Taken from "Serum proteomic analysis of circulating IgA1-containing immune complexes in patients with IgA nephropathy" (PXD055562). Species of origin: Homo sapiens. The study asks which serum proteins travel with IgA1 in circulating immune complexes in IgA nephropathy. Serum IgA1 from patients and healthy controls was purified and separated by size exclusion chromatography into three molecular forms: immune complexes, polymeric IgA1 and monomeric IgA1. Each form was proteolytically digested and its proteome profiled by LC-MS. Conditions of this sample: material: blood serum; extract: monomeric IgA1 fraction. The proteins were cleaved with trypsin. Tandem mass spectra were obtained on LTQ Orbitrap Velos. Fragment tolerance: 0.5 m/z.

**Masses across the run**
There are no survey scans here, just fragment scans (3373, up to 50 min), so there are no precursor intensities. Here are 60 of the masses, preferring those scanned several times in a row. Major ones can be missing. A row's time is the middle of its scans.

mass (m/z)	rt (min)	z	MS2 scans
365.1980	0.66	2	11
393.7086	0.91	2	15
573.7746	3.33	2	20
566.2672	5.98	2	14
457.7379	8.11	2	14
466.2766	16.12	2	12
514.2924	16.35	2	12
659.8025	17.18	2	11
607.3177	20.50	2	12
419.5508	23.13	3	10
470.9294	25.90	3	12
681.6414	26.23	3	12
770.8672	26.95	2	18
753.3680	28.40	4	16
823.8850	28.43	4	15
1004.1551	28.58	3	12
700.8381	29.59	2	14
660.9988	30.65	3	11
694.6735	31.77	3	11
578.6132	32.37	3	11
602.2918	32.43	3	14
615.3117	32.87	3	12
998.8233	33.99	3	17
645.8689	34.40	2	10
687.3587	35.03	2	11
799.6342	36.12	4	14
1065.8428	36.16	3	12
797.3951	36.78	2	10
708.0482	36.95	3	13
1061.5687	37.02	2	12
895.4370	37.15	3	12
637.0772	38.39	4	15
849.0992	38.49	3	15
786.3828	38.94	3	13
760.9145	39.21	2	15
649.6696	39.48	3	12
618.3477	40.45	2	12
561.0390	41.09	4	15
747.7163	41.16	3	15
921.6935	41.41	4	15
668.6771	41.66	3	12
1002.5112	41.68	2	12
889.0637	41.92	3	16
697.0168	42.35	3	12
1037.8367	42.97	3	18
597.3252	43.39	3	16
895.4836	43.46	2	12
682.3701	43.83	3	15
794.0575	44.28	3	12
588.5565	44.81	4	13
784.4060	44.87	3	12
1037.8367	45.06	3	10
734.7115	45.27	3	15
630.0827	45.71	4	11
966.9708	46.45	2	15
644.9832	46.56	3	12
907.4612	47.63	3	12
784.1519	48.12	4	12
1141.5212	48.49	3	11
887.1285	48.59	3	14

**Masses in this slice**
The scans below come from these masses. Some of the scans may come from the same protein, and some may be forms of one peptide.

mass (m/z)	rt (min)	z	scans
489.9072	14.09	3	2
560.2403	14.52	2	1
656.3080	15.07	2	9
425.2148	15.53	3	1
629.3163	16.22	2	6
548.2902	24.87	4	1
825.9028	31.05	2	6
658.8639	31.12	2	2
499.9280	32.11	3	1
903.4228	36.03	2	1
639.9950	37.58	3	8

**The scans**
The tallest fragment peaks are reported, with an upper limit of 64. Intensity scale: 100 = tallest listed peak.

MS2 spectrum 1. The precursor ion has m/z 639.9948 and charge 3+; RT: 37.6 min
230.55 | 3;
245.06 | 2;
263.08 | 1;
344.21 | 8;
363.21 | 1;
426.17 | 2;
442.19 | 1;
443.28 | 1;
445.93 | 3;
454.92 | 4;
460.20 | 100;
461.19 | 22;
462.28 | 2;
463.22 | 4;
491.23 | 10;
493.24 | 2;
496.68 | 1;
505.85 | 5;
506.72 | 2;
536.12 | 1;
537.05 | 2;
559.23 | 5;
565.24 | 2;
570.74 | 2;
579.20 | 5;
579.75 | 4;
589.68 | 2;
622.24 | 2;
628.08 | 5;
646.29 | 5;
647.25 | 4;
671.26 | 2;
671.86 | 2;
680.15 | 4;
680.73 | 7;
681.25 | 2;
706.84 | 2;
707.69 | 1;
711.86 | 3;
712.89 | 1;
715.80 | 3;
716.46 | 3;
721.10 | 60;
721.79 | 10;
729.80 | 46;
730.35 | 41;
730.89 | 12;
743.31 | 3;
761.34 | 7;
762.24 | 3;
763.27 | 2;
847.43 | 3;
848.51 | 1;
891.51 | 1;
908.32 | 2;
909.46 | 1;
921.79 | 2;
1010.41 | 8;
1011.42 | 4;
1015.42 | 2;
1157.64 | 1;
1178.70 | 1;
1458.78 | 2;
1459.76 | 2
Peaks accounted for:
y4^2: 230.55
y2-NH3: 245.06
y8^2: 454.92
y4: 460.20
y4 iso1: 461.19
b9^2: 505.85
y5: 559.23
b10^2: 579.20
y6: 646.29
b12-H2O^2: 671.26
b12^2: 680.15
b13-H2O^2: 721.10
b13-NH3^2: 721.79
b13^2: 729.80
y7-H2O: 743.31
y7: 761.34
y7 iso1: 762.24
b8: 847.43
b8 iso1: 848.51
b9: 1010.41
b9 iso1: 1011.42
b13: 1458.78
b13 iso1: 1459.76
Proposed sequence: TEGPHVLLYFDSVPTSR
Estimated confidence: near certain, 99%
Alternatives: nothing close
Protein: Complement C4-B (C4B, P0C0L5) (or a close relative)

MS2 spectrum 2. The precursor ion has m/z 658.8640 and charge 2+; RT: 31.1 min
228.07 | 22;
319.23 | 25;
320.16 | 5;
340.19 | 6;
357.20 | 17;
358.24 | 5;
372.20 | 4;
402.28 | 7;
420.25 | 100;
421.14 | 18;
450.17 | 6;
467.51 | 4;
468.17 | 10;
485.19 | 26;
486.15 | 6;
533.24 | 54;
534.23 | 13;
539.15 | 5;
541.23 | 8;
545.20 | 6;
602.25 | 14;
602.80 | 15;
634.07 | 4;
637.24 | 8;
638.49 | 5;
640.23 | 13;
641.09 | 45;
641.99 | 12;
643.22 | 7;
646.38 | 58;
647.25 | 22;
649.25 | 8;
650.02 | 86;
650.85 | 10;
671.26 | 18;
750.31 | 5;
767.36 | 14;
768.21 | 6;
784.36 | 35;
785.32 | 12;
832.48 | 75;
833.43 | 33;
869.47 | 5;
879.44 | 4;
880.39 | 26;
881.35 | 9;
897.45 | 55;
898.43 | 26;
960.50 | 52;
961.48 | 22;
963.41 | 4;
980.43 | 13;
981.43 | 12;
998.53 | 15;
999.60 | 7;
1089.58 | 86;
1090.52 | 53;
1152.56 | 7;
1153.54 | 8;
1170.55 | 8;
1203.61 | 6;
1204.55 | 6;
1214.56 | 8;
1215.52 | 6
Peaks accounted for:
b2: 228.07
y3: 319.23
b3-NH3: 340.19
b3: 357.20
b3 iso1: 358.24
y4-H2O: 402.28
y4: 420.25
y4 iso1: 421.14
b4-NH3: 468.17
b4: 485.19
b4 iso1: 486.15
y5: 533.24
y5 iso1: 534.23
y9^2: 545.20
y10^2: 602.80
y6: 646.38
y6 iso1: 647.25
parent-H2O^2: 650.02
b5: 671.26
b6-NH3: 767.36
b6-NH3 iso1: 768.21
b6: 784.36
b6 iso1: 785.32
y7: 832.48
y7 iso1: 833.43
a7: 869.47
b7-H2O: 879.44
b7-NH3: 880.39
b7-NH3 iso1: 881.35
b7: 897.45
b7 iso1: 898.43
y8: 960.50
y8 iso1: 961.48
b8-H2O: 980.43
b8: 998.53
b8 iso1: 999.60
y9: 1089.58
y9 iso1: 1090.52
b10-H2O: 1152.56
b10-NH3: 1153.54
b10: 1170.55
y10: 1203.61
y10 iso1: 1204.55
Proposed sequence: INEQWLLTTAK
Estimated confidence: near certain, 99%
Alternatives: nothing close
Protein: Haptoglobin (HP, P00738) (or a close relative)

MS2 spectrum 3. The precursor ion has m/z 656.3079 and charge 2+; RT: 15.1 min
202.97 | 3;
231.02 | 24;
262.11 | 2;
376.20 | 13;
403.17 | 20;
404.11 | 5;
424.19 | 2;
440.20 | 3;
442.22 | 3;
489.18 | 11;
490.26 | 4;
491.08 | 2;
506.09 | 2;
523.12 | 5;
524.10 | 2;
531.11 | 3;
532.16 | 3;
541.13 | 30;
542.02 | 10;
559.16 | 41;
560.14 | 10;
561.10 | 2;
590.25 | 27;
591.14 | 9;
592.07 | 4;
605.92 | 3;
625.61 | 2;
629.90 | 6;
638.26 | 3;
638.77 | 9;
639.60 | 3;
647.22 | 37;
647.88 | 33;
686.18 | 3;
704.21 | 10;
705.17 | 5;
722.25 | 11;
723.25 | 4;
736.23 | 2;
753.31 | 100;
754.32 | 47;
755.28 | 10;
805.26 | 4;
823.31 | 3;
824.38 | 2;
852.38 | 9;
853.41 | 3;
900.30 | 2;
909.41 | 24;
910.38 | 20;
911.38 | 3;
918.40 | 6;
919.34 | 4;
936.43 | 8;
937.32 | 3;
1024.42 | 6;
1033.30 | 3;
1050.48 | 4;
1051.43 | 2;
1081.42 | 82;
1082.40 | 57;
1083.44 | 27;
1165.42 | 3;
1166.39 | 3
Peaks accounted for:
a2: 202.97
b2: 231.02
y2: 262.11
y3: 376.20
b4: 403.17
b4 iso1: 404.11
b5-H2O: 442.22
y4: 489.18
y4 iso1: 490.26
b6-H2O or y10^2: 541.13
b6: 559.16
b6 iso1: 560.14
y5: 590.25
y5 iso1: 591.14
y11^2: 605.92
parent-H2O^2: 647.22
b7-H2O: 704.21
b7-H2O iso1: 705.17
b7: 722.25
b7 iso1: 723.25
y6-NH3: 736.23
y6: 753.31
y6 iso1: 754.32
b8-H2O: 805.26
b8: 823.31
y7: 852.38
y7 iso1: 853.41
y8: 909.41
b9-H2O: 918.40
b9-H2O iso1: 919.34
b9: 936.43
b9 iso1: 937.32
y9: 1024.42
b10-NH3: 1033.30
b10: 1050.48
b10 iso1: 1051.43
y10: 1081.42
y10 iso1: 1082.40
b11: 1165.42
b11 iso1: 1166.39
Proposed sequence: TEGDGVYTLNDK
Estimated confidence: near certain, 99%
Alternatives: nothing close
Protein: Haptoglobin (HP, P00738) (or a close relative)

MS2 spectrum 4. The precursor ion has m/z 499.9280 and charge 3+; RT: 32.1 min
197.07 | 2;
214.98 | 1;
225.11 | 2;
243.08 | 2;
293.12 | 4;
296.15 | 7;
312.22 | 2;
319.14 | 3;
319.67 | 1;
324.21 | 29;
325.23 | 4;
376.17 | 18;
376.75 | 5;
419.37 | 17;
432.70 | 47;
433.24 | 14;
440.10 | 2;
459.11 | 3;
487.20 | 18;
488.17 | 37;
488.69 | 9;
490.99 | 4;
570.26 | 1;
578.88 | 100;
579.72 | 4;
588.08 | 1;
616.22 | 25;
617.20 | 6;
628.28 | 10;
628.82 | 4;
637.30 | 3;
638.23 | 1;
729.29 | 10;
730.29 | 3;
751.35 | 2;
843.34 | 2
Peaks accounted for:
b2-H2O: 225.11
y5^2: 319.14
b3-H2O: 324.21
y6^2: 376.17
y10^3: 419.37
y7^2: 432.70
b4-H2O: 487.20
y8-H2O^2 or b4-NH3: 488.17
y9^2: 578.88
b5-H2O: 616.22
b5-H2O iso1: 617.20
y10^2: 628.28
y5: 637.30
y5 iso1: 638.23
b6-H2O: 729.29
b6-H2O iso1: 730.29
y6: 751.35
Proposed sequence: ELVYELNPLDHR
Estimated confidence: near certain, 99%
Alternatives: nothing close
Protein: Complement C4-B (C4B, P0C0L5) (or a close relative)

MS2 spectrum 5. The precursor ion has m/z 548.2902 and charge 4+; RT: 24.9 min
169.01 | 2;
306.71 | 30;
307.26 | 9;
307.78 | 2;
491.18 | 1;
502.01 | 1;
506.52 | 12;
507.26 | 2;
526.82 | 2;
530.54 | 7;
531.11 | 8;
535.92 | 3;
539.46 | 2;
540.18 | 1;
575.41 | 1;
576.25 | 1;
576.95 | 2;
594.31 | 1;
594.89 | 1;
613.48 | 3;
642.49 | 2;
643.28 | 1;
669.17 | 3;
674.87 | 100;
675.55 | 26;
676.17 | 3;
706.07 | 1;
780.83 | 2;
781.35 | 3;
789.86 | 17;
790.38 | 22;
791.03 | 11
Peaks accounted for:
b2: 169.01
y5^2: 306.71
y17^3: 613.48
y18^3: 642.49
y19^3 or b14-H2O^2: 674.87
b16^2: 790.38
Proposed sequence: APPSGGPGFLSIERPDSRPPR
Estimated confidence: toss-up, 60%
Alternatives: other (toss-up, 40%)
Protein: Complement C4-B (C4B, P0C0L5) (or a close relative), if the peptide is right

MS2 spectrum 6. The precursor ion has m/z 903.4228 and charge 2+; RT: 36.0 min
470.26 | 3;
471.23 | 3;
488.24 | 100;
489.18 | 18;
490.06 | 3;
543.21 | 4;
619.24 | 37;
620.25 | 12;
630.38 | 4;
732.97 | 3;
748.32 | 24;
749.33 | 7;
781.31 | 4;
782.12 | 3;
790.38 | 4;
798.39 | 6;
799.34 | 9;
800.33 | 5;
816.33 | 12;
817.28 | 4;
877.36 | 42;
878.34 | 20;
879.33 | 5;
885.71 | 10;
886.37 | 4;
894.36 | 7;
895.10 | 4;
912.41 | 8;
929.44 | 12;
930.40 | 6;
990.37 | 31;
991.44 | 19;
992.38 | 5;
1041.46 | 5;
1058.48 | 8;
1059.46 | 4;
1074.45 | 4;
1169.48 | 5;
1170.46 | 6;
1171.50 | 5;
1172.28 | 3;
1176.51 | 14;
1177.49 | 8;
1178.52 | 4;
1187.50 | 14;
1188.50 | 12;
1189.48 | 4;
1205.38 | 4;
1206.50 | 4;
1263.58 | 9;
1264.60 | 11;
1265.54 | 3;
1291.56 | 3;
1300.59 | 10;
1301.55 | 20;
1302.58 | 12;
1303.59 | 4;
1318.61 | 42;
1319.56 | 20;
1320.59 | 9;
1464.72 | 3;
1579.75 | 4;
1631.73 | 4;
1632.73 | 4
Peaks accounted for:
y4-H2O: 470.26
y4: 488.24
y4 iso1: 489.18
b5: 543.21
y5: 619.24
y5 iso1: 620.25
b6: 630.38
y12^2: 732.97
y6: 748.32
y6 iso1: 749.33
y13^2: 790.38
b7-H2O: 798.39
b7-NH3: 799.34
b7-NH3 iso1: 800.33
b7: 816.33
b7 iso1: 817.28
y7: 877.36
y7 iso1: 878.34
parent-H2O^2: 894.36
b8-NH3: 912.41
b8: 929.44
b8 iso1: 930.40
y8: 990.37
y8 iso1: 991.44
b9-NH3: 1041.46
b9: 1058.48
b9 iso1: 1059.46
b10-H2O: 1169.48
b10-NH3: 1170.46
b10-NH3 iso1: 1171.50
y9: 1176.51
y9 iso1: 1177.49
b10: 1187.50
b10 iso1: 1188.50
y10: 1263.58
b11-H2O: 1300.59
b11-NH3: 1301.55
b11-NH3 iso1: 1302.58
b11: 1318.61
b11 iso1: 1319.56
y12: 1464.72
y13: 1579.75
b14: 1631.73
b14 iso1: 1632.73
Proposed sequence: LLDSNSWIEEMPSER
Estimated confidence: near certain, 99%
Alternatives: nothing close
Protein: Complement C4-B (C4B, P0C0L5) (or a close relative)

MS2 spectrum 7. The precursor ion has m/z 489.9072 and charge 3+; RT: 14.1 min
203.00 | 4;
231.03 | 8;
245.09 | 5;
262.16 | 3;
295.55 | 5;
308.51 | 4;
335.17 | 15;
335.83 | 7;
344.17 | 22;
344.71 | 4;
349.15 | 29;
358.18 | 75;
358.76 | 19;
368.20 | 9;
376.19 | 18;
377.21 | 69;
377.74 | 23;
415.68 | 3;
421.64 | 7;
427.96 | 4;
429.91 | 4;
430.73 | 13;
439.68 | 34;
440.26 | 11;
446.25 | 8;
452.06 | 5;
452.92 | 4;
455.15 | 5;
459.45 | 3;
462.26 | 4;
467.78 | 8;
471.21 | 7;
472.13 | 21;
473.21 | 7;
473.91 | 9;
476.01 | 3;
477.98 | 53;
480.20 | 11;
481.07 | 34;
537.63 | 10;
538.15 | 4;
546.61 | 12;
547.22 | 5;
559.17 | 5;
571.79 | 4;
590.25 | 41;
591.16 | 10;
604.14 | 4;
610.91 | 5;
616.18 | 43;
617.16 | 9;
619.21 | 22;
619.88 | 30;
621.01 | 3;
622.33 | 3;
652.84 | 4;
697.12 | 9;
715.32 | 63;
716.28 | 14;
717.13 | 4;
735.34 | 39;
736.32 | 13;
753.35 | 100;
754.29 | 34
Relative to scan 3, the neutral mass is about 156.10 Da heavier. The peaks in common include that scan's y2, y3, y5 and y6. Shifted by that mass: scan 3's b4 to 559.17 (b5 here), b6 to 715.32 (b7 here).
Peaks accounted for:
y2: 262.16
b7-H2O^2: 349.15
b7^2: 358.18
y6-H2O^2: 368.20
y3: 376.19
y6^2: 377.21
b8-H2O^2: 430.73
b8^2: 439.68
y4-H2O: 471.21
y4-NH3: 472.13
y4-NH3 iso1: 473.21
b10^2: 546.61
b5: 559.17
y5: 590.25
y5 iso1: 591.16
b6: 616.18
b6 iso1: 617.16
b7: 715.32
b7 iso1: 716.28
y6: 753.35
y6 iso1: 754.29
Proposed sequence: RTEGDGVYTLNDK
Estimated confidence: near certain, 99%
Alternatives: nothing close
Protein: Haptoglobin (HP, P00738) (or a close relative)

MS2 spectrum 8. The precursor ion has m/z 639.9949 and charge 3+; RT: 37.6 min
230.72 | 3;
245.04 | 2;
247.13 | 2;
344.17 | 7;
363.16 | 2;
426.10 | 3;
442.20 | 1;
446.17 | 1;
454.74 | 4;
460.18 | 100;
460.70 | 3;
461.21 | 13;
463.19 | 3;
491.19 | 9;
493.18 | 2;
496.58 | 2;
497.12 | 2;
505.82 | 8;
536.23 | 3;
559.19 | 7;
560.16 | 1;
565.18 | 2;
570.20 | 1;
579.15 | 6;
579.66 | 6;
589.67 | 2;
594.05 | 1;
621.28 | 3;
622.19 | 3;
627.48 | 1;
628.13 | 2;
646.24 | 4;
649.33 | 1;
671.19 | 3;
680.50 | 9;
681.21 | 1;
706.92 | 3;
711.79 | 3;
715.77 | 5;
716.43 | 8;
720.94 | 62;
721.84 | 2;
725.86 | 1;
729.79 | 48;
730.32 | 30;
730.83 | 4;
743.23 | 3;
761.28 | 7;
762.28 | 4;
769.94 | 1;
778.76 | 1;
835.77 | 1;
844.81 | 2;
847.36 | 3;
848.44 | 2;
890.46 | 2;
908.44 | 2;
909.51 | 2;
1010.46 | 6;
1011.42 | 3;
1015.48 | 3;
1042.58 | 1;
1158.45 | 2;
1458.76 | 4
Same precursor as scan 1 and at about the same time. Recurring here: scan 1's b13, b13^2, y4, y4^2, y5, y6, y7 and y8^2.
Peaks accounted for:
y4^2: 230.72
y3: 363.16
y8^2: 454.74
y4: 460.18
b9^2: 505.82
y9^2: 536.23
y5: 559.19
y5 iso1: 560.16
b10^2: 579.15
b6: 621.28
y6: 646.24
b12^2: 680.50
b7-H2O: 716.43
b13-H2O^2: 720.94
b13^2: 729.79
y7-H2O: 743.23
y7: 761.28
y7 iso1: 762.28
b8: 847.36
y8: 908.44
y8 iso1: 909.51
b9: 1010.46
b9 iso1: 1011.42
b13: 1458.76
Proposed sequence: TEGPHVLLYFDSVPTSR
Estimated confidence: near certain, 99%
Alternatives: nothing close
Protein: Complement C4-B (C4B, P0C0L5) (or a close relative)

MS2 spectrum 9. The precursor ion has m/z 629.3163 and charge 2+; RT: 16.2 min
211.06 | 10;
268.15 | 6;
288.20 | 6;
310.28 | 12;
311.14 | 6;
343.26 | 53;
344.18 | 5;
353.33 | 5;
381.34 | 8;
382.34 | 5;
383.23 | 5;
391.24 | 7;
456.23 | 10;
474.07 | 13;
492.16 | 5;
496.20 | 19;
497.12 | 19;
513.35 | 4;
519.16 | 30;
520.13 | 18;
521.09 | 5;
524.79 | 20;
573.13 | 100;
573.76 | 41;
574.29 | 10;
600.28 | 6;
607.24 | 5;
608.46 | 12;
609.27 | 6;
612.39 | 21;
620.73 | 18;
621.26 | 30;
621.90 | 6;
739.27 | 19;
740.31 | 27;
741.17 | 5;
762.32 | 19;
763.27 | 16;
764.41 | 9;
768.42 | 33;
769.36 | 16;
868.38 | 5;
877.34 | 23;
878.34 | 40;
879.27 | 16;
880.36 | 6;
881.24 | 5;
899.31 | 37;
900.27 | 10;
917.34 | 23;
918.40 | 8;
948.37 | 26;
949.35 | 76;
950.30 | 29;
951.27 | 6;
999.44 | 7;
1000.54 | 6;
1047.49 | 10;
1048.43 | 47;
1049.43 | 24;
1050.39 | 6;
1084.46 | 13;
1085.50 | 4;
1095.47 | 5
Peaks accounted for:
b2: 211.06
y2: 288.20
b3: 310.28
a4: 353.33
b4: 381.34
y3: 391.24
b5: 496.20
y4: 519.16
y10^2: 573.13
b6-NH3: 607.24
parent-NH3^2: 621.26
b7: 739.27
y6: 762.32
y7: 877.34
y8: 948.37
y9: 1047.49
Proposed sequence: LPVADQDQCIR
Estimated confidence: near certain, 99%
Alternatives: nothing close
Protein: Haptoglobin (HP, P00738)

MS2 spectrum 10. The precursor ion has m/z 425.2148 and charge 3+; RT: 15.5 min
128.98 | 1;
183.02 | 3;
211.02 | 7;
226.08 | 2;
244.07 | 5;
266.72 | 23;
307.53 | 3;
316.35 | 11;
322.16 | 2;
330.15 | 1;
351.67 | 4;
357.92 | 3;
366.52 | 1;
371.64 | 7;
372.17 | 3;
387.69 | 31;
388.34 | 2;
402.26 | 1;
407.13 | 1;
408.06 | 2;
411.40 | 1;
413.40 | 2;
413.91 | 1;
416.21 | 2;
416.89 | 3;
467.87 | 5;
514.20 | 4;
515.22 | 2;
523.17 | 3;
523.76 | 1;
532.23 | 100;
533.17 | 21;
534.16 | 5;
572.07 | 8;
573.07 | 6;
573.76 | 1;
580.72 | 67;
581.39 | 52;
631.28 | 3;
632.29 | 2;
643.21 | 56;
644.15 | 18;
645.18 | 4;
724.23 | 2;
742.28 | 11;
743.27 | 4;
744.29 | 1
Peaks accounted for:
a2: 183.02
b2: 211.02
y2: 244.07
y5^2: 266.72
y6^2: 316.35
y7^2: 351.67
b7^2: 371.64
y3: 372.17
y11^3: 387.69
y8^2: 416.21
y9^2: 467.87
y5-H2O: 514.20
y10-H2O^2: 523.17
y5: 532.23
y5 iso1: 533.17
b5 or y11-H2O^2: 572.07
y11^2: 580.72
y6: 631.28
b6: 643.21
b6 iso1: 644.15
b7: 742.28
b7 iso1: 743.27
Proposed sequence: LPECEAVCGKPK
Estimated confidence: near certain, 99%
Alternatives: nothing close
Protein: Haptoglobin (HP, P00738) (or a close relative)

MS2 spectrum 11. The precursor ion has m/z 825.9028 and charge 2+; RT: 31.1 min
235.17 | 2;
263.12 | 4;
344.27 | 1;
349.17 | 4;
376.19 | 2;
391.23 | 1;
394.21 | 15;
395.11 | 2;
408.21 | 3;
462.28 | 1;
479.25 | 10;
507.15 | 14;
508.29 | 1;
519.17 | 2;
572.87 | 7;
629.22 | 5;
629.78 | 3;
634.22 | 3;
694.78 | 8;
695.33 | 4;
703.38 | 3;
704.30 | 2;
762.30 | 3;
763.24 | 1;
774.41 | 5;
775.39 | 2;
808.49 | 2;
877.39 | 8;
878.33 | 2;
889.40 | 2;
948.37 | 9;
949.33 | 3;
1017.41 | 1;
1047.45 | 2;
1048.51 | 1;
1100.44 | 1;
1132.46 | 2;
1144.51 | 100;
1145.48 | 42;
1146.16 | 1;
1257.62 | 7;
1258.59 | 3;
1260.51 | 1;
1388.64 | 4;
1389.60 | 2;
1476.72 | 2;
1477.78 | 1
Relative to scan 9, this peptide measures about 393.17 Da heavier. Shared peaks include scan 9's y3, y4, y6, y7, y8, y9 and y10^2. Moved by the same mass: that scan's b3 to 703.38 (b6 here), b4 to 774.41 (b7 here), b5 to 889.40 (b8 here), b7 to 1132.46 (b10 here).
Peaks accounted for:
a2: 235.17
b2: 263.12
b3-H2O: 376.19
y3: 391.23
b3: 394.21
b3 iso1: 395.11
a4: 479.25
b4: 507.15
b4 iso1: 508.29
y4: 519.17
y10^2: 572.87
y11^2: 629.22
y5: 634.22
y12^2: 694.78
b6: 703.38
b6 iso1: 704.30
y6: 762.30
y6 iso1: 763.24
b7: 774.41
b7 iso1: 775.39
y7: 877.39
y7 iso1: 878.33
b8: 889.40
y8: 948.37
y8 iso1: 949.33
y9: 1047.45
y9 iso1: 1048.51
b10: 1132.46
y10: 1144.51
y10 iso1: 1145.48
y11: 1257.62
y11 iso1: 1258.59
y12: 1388.64
y12 iso1: 1389.60
b13: 1476.72
b13 iso1: 1477.78
Proposed sequence: YVMLPVADQDQCIR
Estimated confidence: near certain, 99%
Alternatives: nothing close
Protein: Haptoglobin (HP, P00738)

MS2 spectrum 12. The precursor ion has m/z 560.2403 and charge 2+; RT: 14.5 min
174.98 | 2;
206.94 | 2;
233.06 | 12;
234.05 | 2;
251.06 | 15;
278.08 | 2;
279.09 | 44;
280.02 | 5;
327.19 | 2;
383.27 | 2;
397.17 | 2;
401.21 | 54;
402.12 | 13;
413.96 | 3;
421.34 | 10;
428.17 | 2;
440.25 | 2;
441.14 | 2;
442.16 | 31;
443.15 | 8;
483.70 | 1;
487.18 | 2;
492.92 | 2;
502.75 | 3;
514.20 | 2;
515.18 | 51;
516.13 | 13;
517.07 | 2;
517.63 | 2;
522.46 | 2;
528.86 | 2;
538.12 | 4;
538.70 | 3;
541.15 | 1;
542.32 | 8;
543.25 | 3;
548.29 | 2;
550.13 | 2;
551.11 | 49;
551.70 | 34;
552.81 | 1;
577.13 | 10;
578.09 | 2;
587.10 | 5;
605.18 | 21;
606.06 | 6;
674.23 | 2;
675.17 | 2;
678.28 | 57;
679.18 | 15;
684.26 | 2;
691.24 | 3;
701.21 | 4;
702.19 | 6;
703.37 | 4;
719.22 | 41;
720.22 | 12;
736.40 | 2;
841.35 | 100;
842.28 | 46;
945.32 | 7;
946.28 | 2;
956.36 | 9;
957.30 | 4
Peaks accounted for:
y1: 174.98
a2: 251.06
b2: 279.09
y3: 401.21
y3 iso1: 402.12
y6^2: 421.34
b3: 442.16
b3 iso1: 443.15
y4: 515.18
y4 iso1: 516.13
parent-H2O^2: 551.11
a4: 577.13
b4-H2O: 587.10
b4: 605.18
b4 iso1: 606.06
y5: 678.28
y5 iso1: 679.18
a5: 691.24
b5-H2O: 701.21
b5-NH3: 702.19
b5: 719.22
b5 iso1: 720.22
y6: 841.35
y6 iso1: 842.28
b7: 945.32
b7 iso1: 946.28
y7: 956.36
y7 iso1: 957.30
Proposed sequence: YDYYNPER
Estimated confidence: near certain, 99%
Alternatives: nothing close
Protein: Complement C4-B (C4B, P0C0L5) (or a close relative)

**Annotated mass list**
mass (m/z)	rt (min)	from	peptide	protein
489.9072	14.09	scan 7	RTEGDGVYTLNDK	HP (or a close relative)
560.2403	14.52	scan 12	YDYYNPER	C4B (or a close relative)
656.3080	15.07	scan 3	TEGDGVYTLNDK	HP (or a close relative)
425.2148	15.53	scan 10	LPECEAVCGKPK	HP (or a close relative)
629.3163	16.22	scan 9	LPVADQDQCIR	HP
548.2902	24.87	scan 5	APPSGGPGFLSIERPDSRPPR (uncertain)	C4B (or a close relative), if the peptide is right
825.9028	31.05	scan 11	YVMLPVADQDQCIR	HP
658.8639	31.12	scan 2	INEQWLLTTAK	HP (or a close relative)
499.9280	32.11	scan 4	ELVYELNPLDHR	C4B (or a close relative)
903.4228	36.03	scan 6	LLDSNSWIEEMPSER	C4B (or a close relative)
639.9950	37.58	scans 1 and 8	TEGPHVLLYFDSVPTSR	C4B (or a close relative)

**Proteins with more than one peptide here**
- Scans 1, 4, 6, 8 and 12: 4 peptides of Complement C4-B (C4B, P0C0L5). These scans cover residues 943-954, 1517-1533, 1557-1564 and 1702-1716 of its 1744 residues. Each could also come from a close relative. Scan 5 may belong here too.
- Scans 2, 3, 7, 9, 10 and 11: 6 peptides of Haptoglobin (HP, P00738). These scans cover residues 59-71, 142-153, 192-202 and 298-311 of its 406 residues. 4 of the peptides could also come from a close relative.